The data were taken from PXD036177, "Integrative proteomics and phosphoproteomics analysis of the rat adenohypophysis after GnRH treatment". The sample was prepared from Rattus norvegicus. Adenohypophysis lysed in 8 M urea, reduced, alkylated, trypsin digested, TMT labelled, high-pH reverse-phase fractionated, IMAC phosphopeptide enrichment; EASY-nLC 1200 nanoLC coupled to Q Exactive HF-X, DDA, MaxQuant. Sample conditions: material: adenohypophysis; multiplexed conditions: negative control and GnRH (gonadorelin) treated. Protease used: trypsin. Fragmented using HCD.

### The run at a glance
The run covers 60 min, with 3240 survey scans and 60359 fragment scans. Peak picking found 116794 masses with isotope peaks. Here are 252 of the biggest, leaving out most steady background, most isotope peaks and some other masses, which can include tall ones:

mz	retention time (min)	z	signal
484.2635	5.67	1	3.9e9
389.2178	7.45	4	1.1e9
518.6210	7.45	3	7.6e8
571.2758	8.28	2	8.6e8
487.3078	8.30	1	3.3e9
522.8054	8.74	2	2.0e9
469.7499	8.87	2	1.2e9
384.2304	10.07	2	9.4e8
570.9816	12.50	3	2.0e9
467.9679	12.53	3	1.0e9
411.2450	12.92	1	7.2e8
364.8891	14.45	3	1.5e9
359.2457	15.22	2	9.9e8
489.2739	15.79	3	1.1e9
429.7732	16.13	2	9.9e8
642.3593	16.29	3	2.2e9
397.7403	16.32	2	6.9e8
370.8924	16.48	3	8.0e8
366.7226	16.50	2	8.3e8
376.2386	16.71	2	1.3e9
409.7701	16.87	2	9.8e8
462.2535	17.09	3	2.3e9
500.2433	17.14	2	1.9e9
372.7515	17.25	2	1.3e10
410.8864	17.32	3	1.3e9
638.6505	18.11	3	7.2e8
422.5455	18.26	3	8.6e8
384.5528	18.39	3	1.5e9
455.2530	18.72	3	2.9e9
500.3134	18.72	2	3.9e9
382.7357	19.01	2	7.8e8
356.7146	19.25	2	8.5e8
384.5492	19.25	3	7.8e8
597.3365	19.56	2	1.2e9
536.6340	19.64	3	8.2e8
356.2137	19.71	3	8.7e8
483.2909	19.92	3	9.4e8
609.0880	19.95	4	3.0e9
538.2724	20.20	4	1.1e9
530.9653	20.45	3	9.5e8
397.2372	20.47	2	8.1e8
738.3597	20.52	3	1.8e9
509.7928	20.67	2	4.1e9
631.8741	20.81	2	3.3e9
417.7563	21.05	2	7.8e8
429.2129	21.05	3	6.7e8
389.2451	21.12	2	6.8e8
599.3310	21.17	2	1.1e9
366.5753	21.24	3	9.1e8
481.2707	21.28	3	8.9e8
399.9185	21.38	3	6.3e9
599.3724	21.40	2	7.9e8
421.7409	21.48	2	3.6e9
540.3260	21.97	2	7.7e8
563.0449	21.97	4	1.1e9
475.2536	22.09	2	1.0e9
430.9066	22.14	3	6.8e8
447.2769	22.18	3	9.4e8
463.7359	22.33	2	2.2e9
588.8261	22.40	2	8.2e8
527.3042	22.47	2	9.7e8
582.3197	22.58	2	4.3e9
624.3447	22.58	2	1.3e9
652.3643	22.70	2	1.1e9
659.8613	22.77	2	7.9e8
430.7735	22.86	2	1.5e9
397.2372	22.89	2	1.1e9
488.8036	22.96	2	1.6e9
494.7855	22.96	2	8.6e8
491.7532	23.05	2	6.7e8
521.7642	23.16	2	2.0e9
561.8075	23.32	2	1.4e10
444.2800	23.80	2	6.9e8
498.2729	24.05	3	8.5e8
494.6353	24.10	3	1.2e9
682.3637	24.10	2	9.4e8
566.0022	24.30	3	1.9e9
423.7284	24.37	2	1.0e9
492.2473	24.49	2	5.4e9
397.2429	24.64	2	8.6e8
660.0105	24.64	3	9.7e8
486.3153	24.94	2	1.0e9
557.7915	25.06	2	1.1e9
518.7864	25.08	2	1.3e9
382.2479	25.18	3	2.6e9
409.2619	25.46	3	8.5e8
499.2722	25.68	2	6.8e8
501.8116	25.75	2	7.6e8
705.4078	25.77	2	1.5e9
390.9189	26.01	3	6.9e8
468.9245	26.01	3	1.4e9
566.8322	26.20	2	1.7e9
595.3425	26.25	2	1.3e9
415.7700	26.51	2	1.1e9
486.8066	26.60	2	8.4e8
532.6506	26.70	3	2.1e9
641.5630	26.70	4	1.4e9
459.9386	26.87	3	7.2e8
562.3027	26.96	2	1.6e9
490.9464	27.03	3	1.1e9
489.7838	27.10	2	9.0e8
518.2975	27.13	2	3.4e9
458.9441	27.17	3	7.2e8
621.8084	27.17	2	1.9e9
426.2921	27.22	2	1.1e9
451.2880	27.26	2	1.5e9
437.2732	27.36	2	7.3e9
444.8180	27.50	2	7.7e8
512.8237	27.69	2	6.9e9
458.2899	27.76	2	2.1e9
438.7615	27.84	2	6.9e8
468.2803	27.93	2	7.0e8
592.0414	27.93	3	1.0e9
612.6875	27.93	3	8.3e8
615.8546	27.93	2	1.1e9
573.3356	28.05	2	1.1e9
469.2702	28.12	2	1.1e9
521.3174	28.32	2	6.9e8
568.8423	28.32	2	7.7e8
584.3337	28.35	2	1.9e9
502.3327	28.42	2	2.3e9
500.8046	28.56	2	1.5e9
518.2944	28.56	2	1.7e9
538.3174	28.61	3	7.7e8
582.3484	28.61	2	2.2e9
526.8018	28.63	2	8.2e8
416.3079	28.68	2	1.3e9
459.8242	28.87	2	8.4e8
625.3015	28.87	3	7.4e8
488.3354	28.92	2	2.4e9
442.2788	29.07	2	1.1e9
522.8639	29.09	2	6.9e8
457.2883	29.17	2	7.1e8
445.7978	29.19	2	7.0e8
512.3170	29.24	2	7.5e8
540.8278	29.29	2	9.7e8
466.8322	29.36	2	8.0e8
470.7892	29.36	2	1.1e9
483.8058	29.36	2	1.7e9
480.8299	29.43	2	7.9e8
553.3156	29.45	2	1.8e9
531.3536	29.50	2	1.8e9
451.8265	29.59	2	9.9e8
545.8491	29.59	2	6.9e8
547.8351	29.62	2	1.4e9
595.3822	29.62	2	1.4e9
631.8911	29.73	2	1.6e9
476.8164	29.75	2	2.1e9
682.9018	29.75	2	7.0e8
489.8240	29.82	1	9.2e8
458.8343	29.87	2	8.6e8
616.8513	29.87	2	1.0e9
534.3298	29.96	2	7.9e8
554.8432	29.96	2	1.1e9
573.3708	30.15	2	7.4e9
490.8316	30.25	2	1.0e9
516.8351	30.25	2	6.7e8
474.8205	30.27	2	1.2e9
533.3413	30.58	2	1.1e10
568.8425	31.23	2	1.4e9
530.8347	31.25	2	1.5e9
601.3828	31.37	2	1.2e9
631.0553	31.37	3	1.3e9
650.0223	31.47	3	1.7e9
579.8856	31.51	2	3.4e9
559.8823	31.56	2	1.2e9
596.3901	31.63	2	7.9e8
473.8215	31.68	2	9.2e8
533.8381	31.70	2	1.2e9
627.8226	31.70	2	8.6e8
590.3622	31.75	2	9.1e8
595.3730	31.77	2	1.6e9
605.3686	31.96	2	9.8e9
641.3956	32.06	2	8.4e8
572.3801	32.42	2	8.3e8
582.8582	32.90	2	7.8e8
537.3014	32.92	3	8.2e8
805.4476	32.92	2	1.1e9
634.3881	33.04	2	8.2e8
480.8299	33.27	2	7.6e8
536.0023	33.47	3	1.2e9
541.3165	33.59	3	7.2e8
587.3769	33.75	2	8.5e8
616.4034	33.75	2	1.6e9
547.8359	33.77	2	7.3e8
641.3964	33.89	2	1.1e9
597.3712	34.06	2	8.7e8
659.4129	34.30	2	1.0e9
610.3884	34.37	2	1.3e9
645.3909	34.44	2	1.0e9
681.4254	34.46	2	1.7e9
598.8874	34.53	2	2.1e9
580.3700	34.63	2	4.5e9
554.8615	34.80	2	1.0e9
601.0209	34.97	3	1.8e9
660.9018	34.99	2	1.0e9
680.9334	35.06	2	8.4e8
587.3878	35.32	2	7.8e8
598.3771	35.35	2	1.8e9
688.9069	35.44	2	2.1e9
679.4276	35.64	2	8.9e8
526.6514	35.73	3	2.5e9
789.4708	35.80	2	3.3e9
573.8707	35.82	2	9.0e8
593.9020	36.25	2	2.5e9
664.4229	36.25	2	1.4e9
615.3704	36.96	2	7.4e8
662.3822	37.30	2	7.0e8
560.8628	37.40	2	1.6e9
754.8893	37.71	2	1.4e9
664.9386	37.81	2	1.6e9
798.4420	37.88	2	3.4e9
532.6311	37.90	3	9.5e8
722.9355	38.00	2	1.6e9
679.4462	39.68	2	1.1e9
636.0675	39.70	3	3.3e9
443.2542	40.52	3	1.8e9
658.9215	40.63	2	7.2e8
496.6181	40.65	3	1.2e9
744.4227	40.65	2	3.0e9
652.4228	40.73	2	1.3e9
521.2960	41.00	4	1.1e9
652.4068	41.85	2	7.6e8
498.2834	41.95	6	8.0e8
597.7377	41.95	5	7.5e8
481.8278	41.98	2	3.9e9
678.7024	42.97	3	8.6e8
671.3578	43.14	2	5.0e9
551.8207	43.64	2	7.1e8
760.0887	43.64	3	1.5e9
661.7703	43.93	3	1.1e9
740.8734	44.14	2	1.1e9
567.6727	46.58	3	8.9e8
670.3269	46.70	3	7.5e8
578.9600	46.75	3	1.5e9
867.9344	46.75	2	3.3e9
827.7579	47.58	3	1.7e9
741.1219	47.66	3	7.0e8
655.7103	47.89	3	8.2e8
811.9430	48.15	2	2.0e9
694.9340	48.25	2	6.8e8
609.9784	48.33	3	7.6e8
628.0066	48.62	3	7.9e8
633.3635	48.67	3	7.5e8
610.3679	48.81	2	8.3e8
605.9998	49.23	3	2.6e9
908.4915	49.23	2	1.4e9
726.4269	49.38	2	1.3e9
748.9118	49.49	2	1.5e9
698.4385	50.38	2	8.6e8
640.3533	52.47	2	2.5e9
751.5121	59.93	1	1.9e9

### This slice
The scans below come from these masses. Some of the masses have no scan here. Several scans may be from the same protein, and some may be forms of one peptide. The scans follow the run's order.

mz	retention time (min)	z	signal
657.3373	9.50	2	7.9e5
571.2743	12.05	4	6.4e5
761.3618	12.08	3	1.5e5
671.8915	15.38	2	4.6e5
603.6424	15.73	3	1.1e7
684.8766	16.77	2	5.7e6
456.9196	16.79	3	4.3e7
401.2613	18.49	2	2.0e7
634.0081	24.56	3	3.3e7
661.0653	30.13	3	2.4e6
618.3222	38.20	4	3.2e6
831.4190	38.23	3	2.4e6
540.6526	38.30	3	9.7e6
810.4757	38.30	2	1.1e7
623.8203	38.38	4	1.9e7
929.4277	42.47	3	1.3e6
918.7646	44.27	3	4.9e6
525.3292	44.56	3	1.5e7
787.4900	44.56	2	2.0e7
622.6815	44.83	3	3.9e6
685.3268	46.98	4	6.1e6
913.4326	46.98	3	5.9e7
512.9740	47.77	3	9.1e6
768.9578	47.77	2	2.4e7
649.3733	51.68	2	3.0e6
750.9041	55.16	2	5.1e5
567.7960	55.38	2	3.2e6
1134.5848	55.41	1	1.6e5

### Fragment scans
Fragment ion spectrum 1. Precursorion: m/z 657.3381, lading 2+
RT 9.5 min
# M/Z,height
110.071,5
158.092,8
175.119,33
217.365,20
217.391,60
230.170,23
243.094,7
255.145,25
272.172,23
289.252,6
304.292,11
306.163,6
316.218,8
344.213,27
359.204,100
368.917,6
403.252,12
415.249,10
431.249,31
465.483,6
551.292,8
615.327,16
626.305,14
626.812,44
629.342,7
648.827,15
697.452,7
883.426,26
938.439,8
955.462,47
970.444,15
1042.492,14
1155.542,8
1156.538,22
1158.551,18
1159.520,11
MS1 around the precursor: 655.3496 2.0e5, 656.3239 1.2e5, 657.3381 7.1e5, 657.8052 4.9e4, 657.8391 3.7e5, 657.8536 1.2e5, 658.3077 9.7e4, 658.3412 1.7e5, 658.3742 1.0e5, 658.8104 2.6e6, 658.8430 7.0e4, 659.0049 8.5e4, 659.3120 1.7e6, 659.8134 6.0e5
Interpreted peaks: y1 175.119, y2 272.172, y3 359.204, y8 883.426, y9 970.444, b1 344.213, b2 431.249, b4 615.327, b7 955.462, b8 1042.492, y1-NH3 158.092, y2-NH3 255.145, b7-NH3 938.439, a1 316.218, a2 403.252, precursor-NH3 2+ 648.827, tag ion 230.170
Sequence: [TMT6plex]-NSPSPQDSPR
Conf.: 99%
From: Nuclear factor 1 (Nfic, A0A8I5Y8C6)

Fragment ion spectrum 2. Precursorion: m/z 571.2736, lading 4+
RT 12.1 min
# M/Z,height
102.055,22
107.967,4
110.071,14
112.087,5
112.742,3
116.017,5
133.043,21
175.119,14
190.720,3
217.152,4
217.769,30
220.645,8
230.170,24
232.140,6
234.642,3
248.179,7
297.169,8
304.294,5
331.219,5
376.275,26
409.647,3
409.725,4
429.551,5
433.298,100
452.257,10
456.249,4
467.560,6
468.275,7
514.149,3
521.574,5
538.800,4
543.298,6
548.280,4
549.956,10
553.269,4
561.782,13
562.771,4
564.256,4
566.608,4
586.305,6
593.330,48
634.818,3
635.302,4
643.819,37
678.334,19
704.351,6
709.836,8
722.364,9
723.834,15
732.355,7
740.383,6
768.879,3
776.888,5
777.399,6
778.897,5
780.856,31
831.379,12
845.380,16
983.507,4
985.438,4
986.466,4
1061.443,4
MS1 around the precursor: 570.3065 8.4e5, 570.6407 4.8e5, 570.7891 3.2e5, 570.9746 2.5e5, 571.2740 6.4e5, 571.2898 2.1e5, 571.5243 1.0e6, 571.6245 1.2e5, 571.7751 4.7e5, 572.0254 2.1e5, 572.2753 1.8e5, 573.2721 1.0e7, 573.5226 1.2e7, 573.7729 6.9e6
Interpreted peaks: y1 376.275, y2 433.298, y2 2+ 217.152, y3 593.330, y3 2+ 297.169, y4 722.364, b1 331.219, b2 468.275, b2 2+ 234.642, b6 2+ 456.249, b8 2+ 586.305, b9 2+ 643.819, b9 3+ 429.551, b10 2+ 723.834, b11 2+ 780.856, b12 2+ 845.380, y4-H2O 704.351, b9-H2O 2+ 634.818, b9-NH3 2+ 635.302, imm. E 102.055, imm. H 110.071, imm. R-NH3 112.087, imm. C(cam) 133.043, tag ion 230.170
Sequence: [TMT6plex]-THTGERPYDC[Carbamidomethyl]NEC[Carbamidomethyl]GK[TMT6plex]
Conf.: 99%
From: Zinc finger protein 436 (Zfp46, A0A8I6GFA5)

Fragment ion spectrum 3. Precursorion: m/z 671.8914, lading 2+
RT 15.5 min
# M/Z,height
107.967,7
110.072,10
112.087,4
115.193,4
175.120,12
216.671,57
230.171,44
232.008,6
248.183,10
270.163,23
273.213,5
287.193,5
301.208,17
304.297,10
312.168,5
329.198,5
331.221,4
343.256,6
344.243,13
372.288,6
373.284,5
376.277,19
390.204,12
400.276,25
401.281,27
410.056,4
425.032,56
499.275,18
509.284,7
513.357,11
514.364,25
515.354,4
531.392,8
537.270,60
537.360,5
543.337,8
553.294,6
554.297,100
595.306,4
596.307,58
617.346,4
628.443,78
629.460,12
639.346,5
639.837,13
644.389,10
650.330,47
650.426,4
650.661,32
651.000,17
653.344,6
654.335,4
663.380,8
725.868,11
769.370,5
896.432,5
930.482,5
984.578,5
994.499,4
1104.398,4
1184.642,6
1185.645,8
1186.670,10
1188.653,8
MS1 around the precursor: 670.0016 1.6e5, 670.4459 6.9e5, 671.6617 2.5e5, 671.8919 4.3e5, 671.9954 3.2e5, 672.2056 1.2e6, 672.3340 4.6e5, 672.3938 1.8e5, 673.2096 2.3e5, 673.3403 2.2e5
Interpreted peaks: none
Sequence: no reliable match

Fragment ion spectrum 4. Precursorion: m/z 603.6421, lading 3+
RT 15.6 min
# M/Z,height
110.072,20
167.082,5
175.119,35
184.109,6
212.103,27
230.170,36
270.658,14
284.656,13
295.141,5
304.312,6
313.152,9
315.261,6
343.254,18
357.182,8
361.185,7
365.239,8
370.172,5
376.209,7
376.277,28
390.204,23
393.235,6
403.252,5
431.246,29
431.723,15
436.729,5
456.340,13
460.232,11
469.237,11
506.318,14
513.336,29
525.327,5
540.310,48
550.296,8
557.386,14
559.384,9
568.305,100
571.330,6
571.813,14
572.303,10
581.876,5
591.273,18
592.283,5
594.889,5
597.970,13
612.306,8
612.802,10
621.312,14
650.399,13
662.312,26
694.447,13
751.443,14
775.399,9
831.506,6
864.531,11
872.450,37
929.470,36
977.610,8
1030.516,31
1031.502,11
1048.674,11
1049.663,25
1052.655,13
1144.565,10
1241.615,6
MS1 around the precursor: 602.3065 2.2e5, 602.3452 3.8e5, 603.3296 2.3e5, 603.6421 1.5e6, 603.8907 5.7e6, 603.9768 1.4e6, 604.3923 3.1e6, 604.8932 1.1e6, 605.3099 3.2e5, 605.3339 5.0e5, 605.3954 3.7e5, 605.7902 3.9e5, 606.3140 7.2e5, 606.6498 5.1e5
Interpreted peaks: y1 175.119, y3 361.185, y5 591.273, y6 662.312, y7 775.399, y8 872.450, y8 2+ 436.729, y9 929.470, y10 1030.516, y11 1144.565, y12 1241.615, y12 2+ 621.312, b3 431.246, b4 568.305, b4 2+ 284.656, b6 2+ 390.204, b8 2+ 469.237, y12-H2O 2+ 612.306, y12-NH3 2+ 612.802, b4-H2O 550.296, b7-H2O 2+ 431.723, b8-H2O 2+ 460.232, a3 403.252, a4 540.310, precursor-NH3 3+ 597.970, PN-CO internal 184.109, PN internal 212.103, PNT-H2O internal 295.141, PNT internal 313.152, PNTG internal 370.172, imm. H 110.072, tag ion 230.170
Sequence: [TMT6plex]-GGSHPNTGPLATEADR
Conf.: 99%
From: Pleckstrin homology domain containing A5 (Plekha5, E9PTG5)

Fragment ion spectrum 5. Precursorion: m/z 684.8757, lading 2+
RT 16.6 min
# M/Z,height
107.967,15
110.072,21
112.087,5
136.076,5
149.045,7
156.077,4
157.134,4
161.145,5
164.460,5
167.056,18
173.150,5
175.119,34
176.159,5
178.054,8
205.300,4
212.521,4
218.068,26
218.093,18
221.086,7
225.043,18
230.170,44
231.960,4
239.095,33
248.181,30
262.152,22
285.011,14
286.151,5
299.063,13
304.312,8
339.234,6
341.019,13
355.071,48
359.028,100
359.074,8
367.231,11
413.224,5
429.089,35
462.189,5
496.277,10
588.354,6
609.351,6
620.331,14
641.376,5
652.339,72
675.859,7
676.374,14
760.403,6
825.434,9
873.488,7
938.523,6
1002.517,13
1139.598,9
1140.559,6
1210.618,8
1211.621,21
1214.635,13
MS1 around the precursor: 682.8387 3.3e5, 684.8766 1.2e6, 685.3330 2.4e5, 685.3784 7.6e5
Interpreted peaks: y1 175.119, y6 760.403, y7 873.488, y8 1002.517, b1 367.231, b2 496.277, b3 609.351, b5 825.434, b5 2+ 413.224, b6 938.523, y2-NH3 286.151, a1 339.234, precursor-H2O 2+ 675.859, precursor-NH3 2+ 676.374, imm. H 110.072, imm. R-NH3 112.087, tag ion 230.170
Sequence: [TMT6plex]-HEISELQQR
Conf.: 99%
From: TATA element modulatory factor 1 (Tmf1, A0A0G2JZ48)

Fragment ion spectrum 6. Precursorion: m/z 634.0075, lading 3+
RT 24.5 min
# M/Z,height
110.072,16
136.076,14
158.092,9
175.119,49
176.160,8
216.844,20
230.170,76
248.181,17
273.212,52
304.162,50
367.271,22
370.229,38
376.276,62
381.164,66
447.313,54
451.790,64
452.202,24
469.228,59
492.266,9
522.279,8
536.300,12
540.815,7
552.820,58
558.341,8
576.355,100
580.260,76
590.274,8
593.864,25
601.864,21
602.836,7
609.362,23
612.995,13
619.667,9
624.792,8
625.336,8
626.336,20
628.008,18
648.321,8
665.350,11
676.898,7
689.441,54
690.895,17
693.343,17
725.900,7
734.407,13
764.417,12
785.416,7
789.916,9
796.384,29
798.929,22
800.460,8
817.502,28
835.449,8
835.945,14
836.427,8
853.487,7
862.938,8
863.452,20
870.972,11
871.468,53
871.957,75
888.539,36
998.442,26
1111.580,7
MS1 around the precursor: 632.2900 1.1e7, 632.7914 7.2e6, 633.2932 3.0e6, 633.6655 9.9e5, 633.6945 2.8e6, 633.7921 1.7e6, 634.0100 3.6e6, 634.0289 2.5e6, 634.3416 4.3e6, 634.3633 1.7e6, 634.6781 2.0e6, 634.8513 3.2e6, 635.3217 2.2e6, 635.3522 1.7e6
Interpreted peaks: y1 175.119, y2 304.162, y6 796.384, y8 998.442, b4 2+ 451.790, b6 2+ 552.820, b7 2+ 609.362, b8 2+ 690.895, b9 2+ 734.407, b10 2+ 798.929, b11 2+ 863.452, y1-NH3 158.092, b9-NH3 2+ 725.900, precursor-H2O 3+ 628.008, imm. Y 136.076, tag ion 230.170
Sequence: [TMT6plex]-TK[TMT6plex]VDSDLYSEER
Conf.: 99%
From: Interferon gamma inducible protein, isoform CRA_a (Ifi47, A6HDU9)

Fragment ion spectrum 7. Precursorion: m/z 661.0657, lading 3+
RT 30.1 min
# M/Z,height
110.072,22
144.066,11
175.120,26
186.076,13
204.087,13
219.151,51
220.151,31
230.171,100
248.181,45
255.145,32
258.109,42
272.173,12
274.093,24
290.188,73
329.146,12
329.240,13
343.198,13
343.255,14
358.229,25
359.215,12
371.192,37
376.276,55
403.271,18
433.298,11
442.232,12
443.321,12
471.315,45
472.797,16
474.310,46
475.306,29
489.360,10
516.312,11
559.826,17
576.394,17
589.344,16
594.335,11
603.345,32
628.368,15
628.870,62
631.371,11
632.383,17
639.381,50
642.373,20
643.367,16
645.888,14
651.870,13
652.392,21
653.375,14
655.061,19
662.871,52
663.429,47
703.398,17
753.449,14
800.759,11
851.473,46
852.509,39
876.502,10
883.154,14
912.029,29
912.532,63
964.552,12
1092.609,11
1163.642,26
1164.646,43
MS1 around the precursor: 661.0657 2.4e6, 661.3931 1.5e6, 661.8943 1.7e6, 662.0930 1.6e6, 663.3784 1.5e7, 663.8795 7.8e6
Interpreted peaks: y1 376.276, y2 489.360, y3 576.394, y4 663.429, b1 329.240, b4 2+ 472.797, b5 2+ 516.312, b6 2+ 559.826, b7 2+ 603.345, b9 2+ 703.398, b7-H2O 2+ 594.335, precursor-H2O 3+ 655.061, tag ion 230.171
Sequence: [TMT6plex]-VK[TMT6plex]EESSSISSLK[TMT6plex]
Conf.: 99%
From: TATA element modulatory factor 1 (Tmf1, A0A0G2JZ48)

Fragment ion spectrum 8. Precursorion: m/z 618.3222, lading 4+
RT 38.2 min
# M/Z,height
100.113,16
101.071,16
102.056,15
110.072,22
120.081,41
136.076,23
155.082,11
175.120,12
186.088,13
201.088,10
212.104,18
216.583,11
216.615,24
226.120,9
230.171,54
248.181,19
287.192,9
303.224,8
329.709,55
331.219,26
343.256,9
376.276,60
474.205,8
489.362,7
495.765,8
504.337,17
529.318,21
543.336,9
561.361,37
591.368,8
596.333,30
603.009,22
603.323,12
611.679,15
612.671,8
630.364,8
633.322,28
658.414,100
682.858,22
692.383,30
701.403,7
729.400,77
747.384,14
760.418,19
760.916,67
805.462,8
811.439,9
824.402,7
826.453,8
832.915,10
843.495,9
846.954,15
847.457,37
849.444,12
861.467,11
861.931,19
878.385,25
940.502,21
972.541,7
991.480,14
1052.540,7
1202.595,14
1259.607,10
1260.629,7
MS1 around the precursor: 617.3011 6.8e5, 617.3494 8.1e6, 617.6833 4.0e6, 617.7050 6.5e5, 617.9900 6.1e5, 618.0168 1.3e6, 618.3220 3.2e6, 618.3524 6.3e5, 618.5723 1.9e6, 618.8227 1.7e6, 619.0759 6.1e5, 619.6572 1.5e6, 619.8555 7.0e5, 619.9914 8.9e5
Interpreted peaks: y1 376.276, y2 504.337, y3 561.361, y4 658.414, y4 2+ 329.709, y6 843.495, y7 972.541, b1 343.256, b3 543.336, b5 729.400, b6 826.453, b7 940.502, b9 1202.595, b10 1259.607, a5 701.403, GPA internal 226.120, imm. Q 101.071, imm. E 102.056, imm. F 120.081, tag ion 230.171
Sequence: [TMT6plex]-LAEDAPNFDGPAAEGQPGQK[TMT6plex]
Conf.: 99%
From: Eukaryotic translation initiation factor 4 gamma 2 (Eif4g2, A0ABZ3NNC4)

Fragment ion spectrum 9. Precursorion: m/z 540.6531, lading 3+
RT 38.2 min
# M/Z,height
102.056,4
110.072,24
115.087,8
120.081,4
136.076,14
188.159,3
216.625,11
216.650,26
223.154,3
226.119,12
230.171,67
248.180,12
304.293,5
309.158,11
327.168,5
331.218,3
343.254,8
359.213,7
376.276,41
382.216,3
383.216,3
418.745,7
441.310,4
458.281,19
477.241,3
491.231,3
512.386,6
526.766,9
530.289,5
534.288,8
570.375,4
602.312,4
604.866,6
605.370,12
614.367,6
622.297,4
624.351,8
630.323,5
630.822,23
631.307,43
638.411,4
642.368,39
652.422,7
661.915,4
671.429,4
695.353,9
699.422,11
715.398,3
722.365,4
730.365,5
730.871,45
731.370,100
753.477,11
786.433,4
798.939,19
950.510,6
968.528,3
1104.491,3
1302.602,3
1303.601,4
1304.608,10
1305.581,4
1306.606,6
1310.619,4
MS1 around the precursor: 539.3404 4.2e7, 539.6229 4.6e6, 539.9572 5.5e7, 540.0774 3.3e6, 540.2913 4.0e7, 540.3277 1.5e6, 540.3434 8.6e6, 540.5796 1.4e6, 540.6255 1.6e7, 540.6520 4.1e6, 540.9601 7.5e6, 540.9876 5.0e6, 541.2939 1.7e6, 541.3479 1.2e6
Interpreted peaks: y1 376.276, y3 652.422, y4 753.477, b1 343.254, b2 458.281, b4 642.368, b7 968.528, b4-H2O 624.351, b7-H2O 950.510, a4 614.367, PQT-H2O internal 309.158, PQT internal 327.168, imm. Y 136.076, tag ion 230.171
Sequence: [TMT6plex]-LDPSPQTIYK[TMT6plex]
Conf.: 99%
From: Eukaryotic translation initiation factor 4 gamma 2 (Eif4g2, A0ABZ3NNC4)

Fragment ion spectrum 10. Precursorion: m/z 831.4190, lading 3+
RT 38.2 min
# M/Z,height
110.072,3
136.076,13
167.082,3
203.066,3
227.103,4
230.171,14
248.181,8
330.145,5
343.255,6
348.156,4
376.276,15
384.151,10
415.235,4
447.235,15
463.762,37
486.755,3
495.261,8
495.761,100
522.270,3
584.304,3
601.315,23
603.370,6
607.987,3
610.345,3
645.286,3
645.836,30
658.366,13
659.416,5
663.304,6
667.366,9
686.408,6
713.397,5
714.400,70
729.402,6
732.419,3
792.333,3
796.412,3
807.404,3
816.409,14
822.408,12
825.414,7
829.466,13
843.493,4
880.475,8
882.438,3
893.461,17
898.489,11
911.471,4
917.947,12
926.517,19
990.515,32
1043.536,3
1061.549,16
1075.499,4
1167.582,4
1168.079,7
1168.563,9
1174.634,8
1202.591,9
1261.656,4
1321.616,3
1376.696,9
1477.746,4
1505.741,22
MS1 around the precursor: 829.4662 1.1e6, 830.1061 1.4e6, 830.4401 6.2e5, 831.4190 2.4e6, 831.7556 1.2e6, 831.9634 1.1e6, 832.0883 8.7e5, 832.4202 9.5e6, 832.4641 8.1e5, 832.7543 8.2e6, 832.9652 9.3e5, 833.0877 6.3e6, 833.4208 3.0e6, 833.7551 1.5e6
Interpreted peaks: none
Sequence: unknown

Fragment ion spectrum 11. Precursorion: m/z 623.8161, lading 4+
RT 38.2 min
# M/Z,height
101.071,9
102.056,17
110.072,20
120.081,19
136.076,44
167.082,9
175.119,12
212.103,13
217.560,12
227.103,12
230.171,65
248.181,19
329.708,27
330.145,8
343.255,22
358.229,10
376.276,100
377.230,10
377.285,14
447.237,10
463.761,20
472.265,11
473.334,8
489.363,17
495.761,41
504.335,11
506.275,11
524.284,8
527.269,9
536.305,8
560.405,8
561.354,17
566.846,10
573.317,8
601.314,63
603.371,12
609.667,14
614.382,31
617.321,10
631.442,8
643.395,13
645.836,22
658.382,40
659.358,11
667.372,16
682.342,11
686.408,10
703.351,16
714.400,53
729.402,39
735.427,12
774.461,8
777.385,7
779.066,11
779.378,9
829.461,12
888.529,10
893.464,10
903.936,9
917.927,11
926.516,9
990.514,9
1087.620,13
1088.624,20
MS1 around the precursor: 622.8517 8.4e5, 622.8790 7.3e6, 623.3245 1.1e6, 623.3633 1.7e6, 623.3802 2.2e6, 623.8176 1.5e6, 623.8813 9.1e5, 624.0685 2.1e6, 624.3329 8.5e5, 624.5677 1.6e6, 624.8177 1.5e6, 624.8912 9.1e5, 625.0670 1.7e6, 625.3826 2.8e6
Interpreted peaks: y1 376.276, y2 504.335, y3 561.354, y4 2+ 329.708, y10 2+ 617.321, y11 2+ 645.836, y12 2+ 703.351, b1 343.255, b5 729.402, imm. Q 101.071, imm. E 102.056, imm. F 120.081, tag ion 230.171
Sequence: [TMT6plex]-LAEDAPNFDGPAAEGQPGQK[TMT6plex] + a sodium ion in place of a proton (+21.982 Da) (site open)
Conf.: 40%
From: Eukaryotic translation initiation factor 4 gamma 2 (Eif4g2, A0ABZ3NNC4), if the peptide is right

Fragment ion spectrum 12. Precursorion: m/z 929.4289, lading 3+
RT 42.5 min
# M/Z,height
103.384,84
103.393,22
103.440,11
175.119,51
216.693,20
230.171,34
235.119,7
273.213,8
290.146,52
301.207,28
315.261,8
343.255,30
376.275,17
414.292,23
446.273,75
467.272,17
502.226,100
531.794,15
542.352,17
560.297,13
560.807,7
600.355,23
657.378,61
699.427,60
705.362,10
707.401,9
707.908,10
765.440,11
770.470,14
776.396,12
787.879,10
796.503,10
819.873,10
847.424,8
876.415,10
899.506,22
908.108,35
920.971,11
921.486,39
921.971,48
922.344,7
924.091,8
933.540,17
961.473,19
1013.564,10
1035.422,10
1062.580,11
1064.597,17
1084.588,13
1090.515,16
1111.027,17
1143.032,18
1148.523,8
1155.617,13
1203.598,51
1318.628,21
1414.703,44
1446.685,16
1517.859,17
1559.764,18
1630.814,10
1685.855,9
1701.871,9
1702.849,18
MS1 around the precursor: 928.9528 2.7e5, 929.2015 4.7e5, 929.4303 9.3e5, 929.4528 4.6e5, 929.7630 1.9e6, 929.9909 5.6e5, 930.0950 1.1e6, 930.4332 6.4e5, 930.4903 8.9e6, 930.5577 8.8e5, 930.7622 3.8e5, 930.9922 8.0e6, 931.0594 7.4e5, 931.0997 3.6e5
Interpreted peaks: y1 175.119, y2 290.146, y4 502.226, y7 922.344, y9 1148.523, b1 343.255, b3 600.355, b4 699.427, b6 933.540, b6 2+ 467.272, b7 1062.580, b7 2+ 531.794, b8 2+ 560.297, b12 2+ 819.873, b13 2+ 876.415, b17 2+ 1143.032, a1 315.261, tag ion 230.171
Sequence: [TMT6plex]-LQEVPHEGPM[Oxidation]C[Carbamidomethyl]DLLW[Dioxidation]SDPDDR
Conf.: 75%
Alternative assignments: [TMT6plex]-LQEVPHEGP[Oxidation]MC[Carbamidomethyl]DLLW[Dioxidation]SDPDDR (confidence 10%)
From: Serine/threonine-protein phosphatase 2A catalytic subunit alpha isoform (Ppp2ca, P63331) (or a close relative)

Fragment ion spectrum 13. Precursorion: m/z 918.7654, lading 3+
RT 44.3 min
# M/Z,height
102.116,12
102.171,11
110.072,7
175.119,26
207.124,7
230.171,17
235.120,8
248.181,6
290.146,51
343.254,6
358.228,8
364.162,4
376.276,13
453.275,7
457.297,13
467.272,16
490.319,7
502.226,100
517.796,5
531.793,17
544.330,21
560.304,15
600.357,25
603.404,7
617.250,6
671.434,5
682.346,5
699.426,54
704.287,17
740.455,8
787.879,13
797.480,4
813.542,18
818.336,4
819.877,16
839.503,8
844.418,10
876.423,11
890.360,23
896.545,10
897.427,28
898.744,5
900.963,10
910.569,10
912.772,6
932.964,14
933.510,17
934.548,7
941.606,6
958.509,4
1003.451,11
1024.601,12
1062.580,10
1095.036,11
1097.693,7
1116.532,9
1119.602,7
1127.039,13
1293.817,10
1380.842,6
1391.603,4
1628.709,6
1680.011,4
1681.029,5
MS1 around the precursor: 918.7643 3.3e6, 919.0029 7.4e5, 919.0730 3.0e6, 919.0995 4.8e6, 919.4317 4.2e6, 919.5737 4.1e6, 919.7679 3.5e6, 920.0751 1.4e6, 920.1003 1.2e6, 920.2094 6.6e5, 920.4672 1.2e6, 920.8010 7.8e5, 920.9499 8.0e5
Interpreted peaks: y1 175.119, y2 290.146, y4 502.226, y5 617.250, y6 704.287, y7 890.360, y8 1003.451, y9 1116.532, y11 1391.603, y13 2+ 818.336, b1 343.254, b3 600.357, b4 699.426, b6 2+ 467.272, b7 1062.580, b7 2+ 531.793, b8 1119.602, b8 2+ 560.304, b10 2+ 682.346, b12 2+ 819.877, b13 2+ 876.423, b14 2+ 932.964, b17 2+ 1127.039, y14-CH4SO 1628.709, a4 671.434, precursor-CH4SO 3+ 897.427, PH-CO internal 207.124, PH internal 235.120, PHE internal 364.162, imm. H 110.072, tag ion 230.171
Sequence: [TMT6plex]-LQEVPHEGPM[Oxidation]C[Carbamidomethyl]DLLWSDPDDR
Conf.: 99%
From: Serine/threonine-protein phosphatase 2A catalytic subunit alpha isoform (Ppp2ca, P63331) (or a close relative)
Apparently also in the isolation window: [TMT6plex]-GAVSPVGVQPILNK[TMT6plex]/2 at m/z 919.07, with b2 358.228, y1 376.276, b3 457.297, y2 490.319, b4 544.330, y3 603.404, b6 740.455, y5 813.542, b8 896.545, b9 1024.601, y8 1097.693, y10 1293.817, y11 1380.842

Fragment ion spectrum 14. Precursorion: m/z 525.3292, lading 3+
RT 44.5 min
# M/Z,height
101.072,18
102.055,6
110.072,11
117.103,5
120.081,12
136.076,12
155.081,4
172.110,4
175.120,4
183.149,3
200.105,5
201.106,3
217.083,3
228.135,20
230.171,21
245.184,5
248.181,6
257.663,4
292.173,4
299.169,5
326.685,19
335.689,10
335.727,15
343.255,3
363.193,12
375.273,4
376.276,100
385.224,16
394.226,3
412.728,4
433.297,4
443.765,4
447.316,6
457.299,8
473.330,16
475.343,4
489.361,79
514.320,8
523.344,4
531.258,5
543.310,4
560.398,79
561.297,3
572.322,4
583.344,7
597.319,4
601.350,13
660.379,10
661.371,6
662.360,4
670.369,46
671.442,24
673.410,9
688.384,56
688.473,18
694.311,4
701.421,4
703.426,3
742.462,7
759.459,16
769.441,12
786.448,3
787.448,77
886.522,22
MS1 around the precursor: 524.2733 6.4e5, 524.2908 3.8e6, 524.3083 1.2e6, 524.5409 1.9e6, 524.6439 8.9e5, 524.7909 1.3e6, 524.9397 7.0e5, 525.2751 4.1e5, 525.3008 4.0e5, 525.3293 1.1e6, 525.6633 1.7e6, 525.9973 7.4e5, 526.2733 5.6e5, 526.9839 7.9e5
Interpreted peaks: y1 376.276, y2 489.361, y2 2+ 245.184, y3 560.398, b3 457.299, b4 514.320, b5 601.350, b6 688.384, b7 787.448, b8 886.522, b5-H2O 583.344, b6-H2O 670.369, b7-H2O 769.441, a7 759.459, QA-CO internal 172.110, QA internal 200.105, VQ internal 228.135, imm. Q 101.072, tag ion 230.171
Sequence: [TMT6plex]-GGLGSSVVQALK[TMT6plex]
Conf.: 99%
From: Interferon gamma inducible protein, isoform CRA_a (Ifi47, A6HDU9)

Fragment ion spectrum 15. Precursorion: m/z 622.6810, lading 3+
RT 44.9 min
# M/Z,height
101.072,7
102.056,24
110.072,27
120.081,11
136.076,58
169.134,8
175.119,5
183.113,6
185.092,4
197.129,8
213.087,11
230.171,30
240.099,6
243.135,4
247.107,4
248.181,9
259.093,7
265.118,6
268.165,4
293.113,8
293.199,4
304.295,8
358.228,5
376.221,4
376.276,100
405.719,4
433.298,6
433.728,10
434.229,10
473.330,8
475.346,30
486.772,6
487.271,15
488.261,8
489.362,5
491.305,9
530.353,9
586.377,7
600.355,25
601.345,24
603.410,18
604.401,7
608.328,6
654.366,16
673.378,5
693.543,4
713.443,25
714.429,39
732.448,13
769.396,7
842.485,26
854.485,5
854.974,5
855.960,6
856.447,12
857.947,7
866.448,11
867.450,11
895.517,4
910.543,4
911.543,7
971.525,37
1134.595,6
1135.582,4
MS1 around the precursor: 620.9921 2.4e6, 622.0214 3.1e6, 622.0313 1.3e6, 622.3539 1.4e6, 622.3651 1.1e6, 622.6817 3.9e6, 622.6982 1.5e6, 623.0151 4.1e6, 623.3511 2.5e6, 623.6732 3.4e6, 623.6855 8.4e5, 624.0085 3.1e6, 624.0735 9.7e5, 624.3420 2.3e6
Interpreted peaks: y1 376.276, y2 475.346, y3 603.410, y4 732.448, y5 895.517, b1 358.228, b2 487.271, b3 600.355, b4 713.443, b5 842.485, b6 971.525, b7 1134.595, y3-NH3 586.377, y4-H2O 714.429, y7-H2O 1135.582, EL internal 243.135, EE internal 259.093, EY-CO internal 265.118, EY internal 293.113, imm. Q 101.072, imm. E 102.056, imm. Y 136.076, tag ion 230.171
Sequence: [TMT6plex]-QELLEEYEQVK[TMT6plex]
Conf.: 99%
From: Katanin p60 ATPase-containing subunit A-like 1 (Katnal1, Q5XIK7)

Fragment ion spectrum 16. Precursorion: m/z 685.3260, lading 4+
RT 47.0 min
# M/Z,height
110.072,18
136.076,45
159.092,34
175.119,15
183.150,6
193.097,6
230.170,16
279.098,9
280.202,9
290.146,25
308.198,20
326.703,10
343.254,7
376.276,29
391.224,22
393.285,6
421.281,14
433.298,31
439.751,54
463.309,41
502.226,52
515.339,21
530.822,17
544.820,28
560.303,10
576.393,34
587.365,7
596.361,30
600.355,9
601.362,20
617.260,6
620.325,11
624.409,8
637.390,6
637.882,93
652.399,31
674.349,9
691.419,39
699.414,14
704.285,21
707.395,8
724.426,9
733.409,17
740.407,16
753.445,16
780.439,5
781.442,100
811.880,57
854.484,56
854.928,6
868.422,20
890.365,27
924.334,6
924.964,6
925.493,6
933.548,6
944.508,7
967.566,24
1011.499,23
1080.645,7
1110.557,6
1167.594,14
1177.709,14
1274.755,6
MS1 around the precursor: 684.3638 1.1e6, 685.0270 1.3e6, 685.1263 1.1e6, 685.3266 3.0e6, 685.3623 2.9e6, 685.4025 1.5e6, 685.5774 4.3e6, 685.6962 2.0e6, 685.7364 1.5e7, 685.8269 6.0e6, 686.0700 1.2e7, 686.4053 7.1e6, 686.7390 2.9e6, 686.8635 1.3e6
Compared with scan 13, the neutral mass is about 16.00 Da lighter. Shared peaks include that scan's b1, b3, b8 2+, y1, y2, y4, y6 and y7. Moved by the same mass, divided by the ion's charge: that scan's b10 2+ to 674.349, b12 2+ to 811.880, b13 2+ to 868.422, b14 2+ to 924.964.
Interpreted peaks: y1 175.119, y2 290.146, y4 502.226, y6 704.285, y7 890.365, b1 343.254, b3 600.355, b8 2+ 560.303, b10 2+ 674.349, b12 2+ 811.880, b13 2+ 868.422, b14 2+ 924.964, imm. H 110.072, imm. W 159.092, tag ion 230.170
Sequence: [TMT6plex]-LQEVPHEGPMC[Carbamidomethyl]DLLWSDPDDR
Conf.: 99%
From: Serine/threonine-protein phosphatase 2A catalytic subunit alpha isoform (Ppp2ca, P63331) (or a close relative)
Apparently also in the isolation window: [TMT6plex]-LTAHEPPLLYDLSK[TMT6plex]/3 at m/z 685.74, with y1 376.276, y2 463.309, b3 515.339, y3 576.393, b4 652.399, y4 691.419, b5 781.442, y5 854.484, y6 967.566, y7 1080.645, y8 1177.709, y9 1274.755

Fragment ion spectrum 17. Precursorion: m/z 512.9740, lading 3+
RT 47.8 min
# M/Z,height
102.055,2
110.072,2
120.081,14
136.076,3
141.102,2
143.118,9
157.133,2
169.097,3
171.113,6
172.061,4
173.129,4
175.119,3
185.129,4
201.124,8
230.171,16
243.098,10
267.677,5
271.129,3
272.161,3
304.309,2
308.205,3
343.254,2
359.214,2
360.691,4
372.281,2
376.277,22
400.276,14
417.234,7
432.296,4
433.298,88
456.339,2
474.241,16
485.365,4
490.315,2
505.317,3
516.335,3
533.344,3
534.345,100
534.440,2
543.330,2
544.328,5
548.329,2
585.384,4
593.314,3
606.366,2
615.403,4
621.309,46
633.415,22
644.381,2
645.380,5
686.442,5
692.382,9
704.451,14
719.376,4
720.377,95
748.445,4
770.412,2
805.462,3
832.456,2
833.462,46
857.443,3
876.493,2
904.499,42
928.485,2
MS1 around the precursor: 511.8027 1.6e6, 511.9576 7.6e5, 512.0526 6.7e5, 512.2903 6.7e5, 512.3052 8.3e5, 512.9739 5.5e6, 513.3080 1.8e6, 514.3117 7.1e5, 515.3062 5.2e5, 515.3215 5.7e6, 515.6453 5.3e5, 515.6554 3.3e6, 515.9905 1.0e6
Interpreted peaks: y1 376.277, y2 433.298, y3 534.345, y3 2+ 267.677, y4 633.415, y5 704.451, b1 359.214, b2 474.241, b3 621.309, b4 720.377, b5 833.462, b6 904.499, y3-H2O 516.335, y4-H2O 615.403, y4-H2O 2+ 308.205, y5-H2O 686.442, a3 593.314, a4 692.382, a5 805.462, AV-CO internal 143.118, LA-CO internal 157.133, AV internal 171.113, VT-CO internal 173.129, LA internal 185.129, VT internal 201.124, AVT internal 272.161, imm. E 102.055, imm. F 120.081, tag ion 230.171
Sequence: [TMT6plex]-EDFVLAVTGK[TMT6plex]
Conf.: 99%
From: Nuclear factor 1 (Nfic, A0A8I5Y8C6)

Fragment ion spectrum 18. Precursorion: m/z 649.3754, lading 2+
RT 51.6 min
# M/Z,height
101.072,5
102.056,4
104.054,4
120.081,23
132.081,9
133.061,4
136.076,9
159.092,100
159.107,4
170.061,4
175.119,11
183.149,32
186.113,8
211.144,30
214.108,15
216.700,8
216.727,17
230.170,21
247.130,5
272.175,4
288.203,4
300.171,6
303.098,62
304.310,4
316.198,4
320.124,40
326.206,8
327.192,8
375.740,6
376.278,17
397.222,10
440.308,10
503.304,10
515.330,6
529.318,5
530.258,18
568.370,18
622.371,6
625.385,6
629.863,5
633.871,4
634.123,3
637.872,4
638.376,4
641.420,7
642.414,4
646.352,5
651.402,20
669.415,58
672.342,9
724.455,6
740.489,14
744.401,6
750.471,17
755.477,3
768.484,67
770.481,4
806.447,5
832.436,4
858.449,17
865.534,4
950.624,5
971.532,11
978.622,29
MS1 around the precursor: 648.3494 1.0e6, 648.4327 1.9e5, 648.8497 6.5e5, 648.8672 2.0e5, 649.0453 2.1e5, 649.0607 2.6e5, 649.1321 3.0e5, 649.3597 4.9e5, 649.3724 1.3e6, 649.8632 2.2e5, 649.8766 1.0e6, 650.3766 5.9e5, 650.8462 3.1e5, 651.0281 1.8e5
Interpreted peaks: y2 320.124, y4 530.258, y7 858.449, y8 971.532, b2 440.308, b3 568.370, b4 669.415, b5 768.484, b6 865.534, b7 978.622, b4-H2O 651.402, b5-H2O 750.471, a4 641.420, a5 740.489, a7 950.624, PL-CO internal 183.149, PL internal 211.144, LW-CO internal 272.175, LW internal 300.171, PLW internal 397.222, imm. Q 101.072, imm. W 159.092, tag ion 230.170
Sequence: [TMT6plex]-PLQTVPLWD
Conf.: 99%
From: Nuclear factor 1 (Nfic, A0A8I5Y8C6)

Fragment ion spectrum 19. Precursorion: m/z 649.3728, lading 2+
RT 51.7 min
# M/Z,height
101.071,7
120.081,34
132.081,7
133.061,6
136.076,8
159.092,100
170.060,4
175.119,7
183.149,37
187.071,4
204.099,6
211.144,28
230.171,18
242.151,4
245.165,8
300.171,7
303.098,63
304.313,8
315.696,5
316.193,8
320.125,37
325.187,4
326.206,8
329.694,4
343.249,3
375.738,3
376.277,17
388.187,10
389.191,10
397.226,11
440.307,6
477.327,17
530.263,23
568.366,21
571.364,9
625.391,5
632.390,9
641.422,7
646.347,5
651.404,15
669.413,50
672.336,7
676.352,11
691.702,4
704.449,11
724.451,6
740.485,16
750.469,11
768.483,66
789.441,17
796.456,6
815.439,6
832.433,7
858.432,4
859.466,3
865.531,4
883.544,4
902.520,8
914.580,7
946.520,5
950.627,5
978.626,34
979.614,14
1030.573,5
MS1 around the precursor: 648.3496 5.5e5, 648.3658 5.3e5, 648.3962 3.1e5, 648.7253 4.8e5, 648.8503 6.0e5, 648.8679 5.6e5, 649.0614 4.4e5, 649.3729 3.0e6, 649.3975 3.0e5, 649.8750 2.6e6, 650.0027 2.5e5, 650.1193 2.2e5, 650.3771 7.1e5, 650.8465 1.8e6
Same precursor as scan 18 and at about the same time. The peaks in common include that scan's b3, b4, b5, b6, b7, y2, y4 and y7.
Interpreted peaks: y2 320.125, y4 530.263, y7 858.432, b2 440.307, b3 568.366, b4 669.413, b5 768.483, b6 865.531, b7 978.626, b4-H2O 651.404, b5-H2O 750.469, a4 641.422, a5 740.485, a7 950.627, PL-CO internal 183.149, PL internal 211.144, LQ internal 242.151, LW internal 300.171, PLW internal 397.226, imm. Q 101.071, imm. W 159.092, tag ion 230.171
Sequence: [TMT6plex]-PLQTVPLWD
Conf.: 98%
From: Nuclear factor 1 (Nfic, A0A8I5Y8C6)

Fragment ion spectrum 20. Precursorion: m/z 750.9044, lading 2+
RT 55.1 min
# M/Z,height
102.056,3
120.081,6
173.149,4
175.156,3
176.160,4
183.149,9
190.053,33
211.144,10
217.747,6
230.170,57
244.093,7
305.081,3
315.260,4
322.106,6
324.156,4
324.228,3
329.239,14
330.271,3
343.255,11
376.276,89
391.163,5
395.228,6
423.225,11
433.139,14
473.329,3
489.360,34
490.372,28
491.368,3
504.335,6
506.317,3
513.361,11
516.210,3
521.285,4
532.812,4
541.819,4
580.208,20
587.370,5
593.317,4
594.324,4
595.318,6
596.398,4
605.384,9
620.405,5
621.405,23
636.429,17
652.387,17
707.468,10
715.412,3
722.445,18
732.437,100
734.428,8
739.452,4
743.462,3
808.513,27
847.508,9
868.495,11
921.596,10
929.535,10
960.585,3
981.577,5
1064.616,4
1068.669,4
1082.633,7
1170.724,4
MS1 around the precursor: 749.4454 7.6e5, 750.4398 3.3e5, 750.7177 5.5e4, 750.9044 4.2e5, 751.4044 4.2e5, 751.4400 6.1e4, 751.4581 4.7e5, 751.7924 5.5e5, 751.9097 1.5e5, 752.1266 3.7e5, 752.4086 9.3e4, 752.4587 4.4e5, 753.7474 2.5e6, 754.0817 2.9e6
Interpreted peaks: y1 376.276, y2 489.360, y3 636.429, y4 707.468, y5 808.513, y6 921.596, y7 1068.669, b1 190.053, b2 305.081, b3 433.139, b4 580.208, b4-CH4SO 516.210, DQF internal 391.163, imm. F 120.081, tag ion 230.170
Sequence: [Acetyl]-M[Oxidation]DQFITAFLK[TMT6plex]
Conf.: 99%
From: Interferon gamma inducible protein, isoform CRA_a (Ifi47, A6HDU9)
Apparently also in the isolation window: [TMT6plex]-GLLPEELTPLILETQK[TMT6plex]/3 at m/z 751.46, with y2 504.335, b3 513.361, y3 605.384, y4 734.428, b5 739.452, y5 847.508, b6 868.495, b7 981.577, b8 1082.633, y8 1170.724

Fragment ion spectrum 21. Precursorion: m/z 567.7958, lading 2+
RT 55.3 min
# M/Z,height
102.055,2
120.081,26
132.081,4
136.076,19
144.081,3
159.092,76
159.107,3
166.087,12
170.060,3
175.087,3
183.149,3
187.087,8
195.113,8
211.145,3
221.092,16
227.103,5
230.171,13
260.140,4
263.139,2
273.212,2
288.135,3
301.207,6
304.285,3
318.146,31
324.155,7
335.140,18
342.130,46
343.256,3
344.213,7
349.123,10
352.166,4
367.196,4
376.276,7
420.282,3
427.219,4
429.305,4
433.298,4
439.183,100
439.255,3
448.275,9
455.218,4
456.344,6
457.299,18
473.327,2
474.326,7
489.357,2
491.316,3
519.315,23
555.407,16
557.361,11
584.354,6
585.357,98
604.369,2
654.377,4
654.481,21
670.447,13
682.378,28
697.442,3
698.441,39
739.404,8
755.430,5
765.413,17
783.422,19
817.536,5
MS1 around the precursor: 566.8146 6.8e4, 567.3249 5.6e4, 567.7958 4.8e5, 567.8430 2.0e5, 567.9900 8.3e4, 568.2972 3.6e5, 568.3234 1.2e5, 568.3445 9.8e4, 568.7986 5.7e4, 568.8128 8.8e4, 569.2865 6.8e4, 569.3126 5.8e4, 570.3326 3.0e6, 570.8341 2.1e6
Interpreted peaks: y1 166.087, y2 352.166, b1 301.207, b2 448.275, b3 519.315, b4 682.378, b5 783.422, b5-H2O 765.413, a1 273.212, a2 420.282, a3 491.316, a4 654.377, a5 755.430, imm. F 120.081, imm. Y 136.076, imm. W 159.092, tag ion 230.171
Sequence: [TMT6plex]-AFAYTWF
Conf.: 98%
From: Nuclear factor 1 (Nfic, A0A8I5Y8C6)

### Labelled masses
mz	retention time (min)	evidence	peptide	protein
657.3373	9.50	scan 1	[TMT6plex]-NSPSPQDSPR	Nfic
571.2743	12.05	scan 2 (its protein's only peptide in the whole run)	[TMT6plex]-THTGERPYDC[Carbamidomethyl]NEC[Carbamidomethyl]GK[TMT6plex]	Zfp46 (rests on one peptide)
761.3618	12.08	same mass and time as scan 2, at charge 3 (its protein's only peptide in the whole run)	[TMT6plex]-THTGERPYDC[Carbamidomethyl]NEC[Carbamidomethyl]GK[TMT6plex]	Zfp46 (rests on one peptide)
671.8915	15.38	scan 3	unassigned	-
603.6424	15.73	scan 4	[TMT6plex]-GGSHPNTGPLATEADR	Plekha5
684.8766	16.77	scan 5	[TMT6plex]-HEISELQQR	Tmf1
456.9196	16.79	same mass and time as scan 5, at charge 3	[TMT6plex]-HEISELQQR	Tmf1
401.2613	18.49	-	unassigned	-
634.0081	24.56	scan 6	[TMT6plex]-TK[TMT6plex]VDSDLYSEER	Ifi47
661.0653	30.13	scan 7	[TMT6plex]-VK[TMT6plex]EESSSISSLK[TMT6plex]	Tmf1
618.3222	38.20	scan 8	[TMT6plex]-LAEDAPNFDGPAAEGQPGQK[TMT6plex]	Eif4g2
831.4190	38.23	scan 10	unassigned	-
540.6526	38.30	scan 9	[TMT6plex]-LDPSPQTIYK[TMT6plex]	Eif4g2
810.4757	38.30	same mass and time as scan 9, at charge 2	[TMT6plex]-LDPSPQTIYK[TMT6plex]	Eif4g2
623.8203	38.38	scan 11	[TMT6plex]-LAEDAPNFDGPAAEGQPGQK[TMT6plex] plus a sodium ion in place of a proton (+21.982 Da), site not determined (only a guess)	Eif4g2, if the peptide is right
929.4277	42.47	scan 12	[TMT6plex]-LQEVPHEGPM[Oxidation]C[Carbamidomethyl]DLLW[Dioxidation]SDPDDR (site uncertain)	Ppp2ca (or a close relative)
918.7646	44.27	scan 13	[TMT6plex]-LQEVPHEGPM[Oxidation]C[Carbamidomethyl]DLLWSDPDDR	Ppp2ca (or a close relative)
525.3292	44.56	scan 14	[TMT6plex]-GGLGSSVVQALK[TMT6plex]	Ifi47
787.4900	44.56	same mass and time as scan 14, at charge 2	[TMT6plex]-GGLGSSVVQALK[TMT6plex]	Ifi47
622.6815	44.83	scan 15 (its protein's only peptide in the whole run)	[TMT6plex]-QELLEEYEQVK[TMT6plex]	Katnal1 (rests on one peptide)
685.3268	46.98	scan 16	[TMT6plex]-LQEVPHEGPMC[Carbamidomethyl]DLLWSDPDDR	Ppp2ca (or a close relative)
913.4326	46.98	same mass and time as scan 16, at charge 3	[TMT6plex]-LQEVPHEGPMC[Carbamidomethyl]DLLWSDPDDR	Ppp2ca (or a close relative)
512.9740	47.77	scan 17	[TMT6plex]-EDFVLAVTGK[TMT6plex]	Nfic
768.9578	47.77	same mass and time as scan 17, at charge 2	[TMT6plex]-EDFVLAVTGK[TMT6plex]	Nfic
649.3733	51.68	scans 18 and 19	[TMT6plex]-PLQTVPLWD	Nfic
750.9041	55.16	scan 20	[Acetyl]-M[Oxidation]DQFITAFLK[TMT6plex]	Ifi47
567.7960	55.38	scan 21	[TMT6plex]-AFAYTWF	Nfic
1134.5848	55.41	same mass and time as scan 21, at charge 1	[TMT6plex]-AFAYTWF	Nfic

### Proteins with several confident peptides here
- Scans 1, 17, 18, 19 and 21: 4 peptides of Nuclear factor 1 (Nfic, A0A8I5Y8C6). These scans cover residues 98-104, 162-171, 408-417 and 503-511 of its 511 residues.
- Scans 5 and 7: 2 peptides of TATA element modulatory factor 1 (Tmf1, A0A0G2JZ48). These scans cover residues 486-497 and 738-746 of its 1095 residues.
- Scans 6, 14 and 20: 3 peptides of Interferon gamma inducible protein, isoform CRA_a (Ifi47, A6HDU9). These scans cover residues 13-22, 200-211 and 392-403 of its 432 residues.
- Scans 8 and 9: 2 peptides of Eukaryotic translation initiation factor 4 gamma 2 (Eif4g2, A0ABZ3NNC4). These scans cover residues 139-158 and 742-751 of its 906 residues. Scan 11 may belong here too.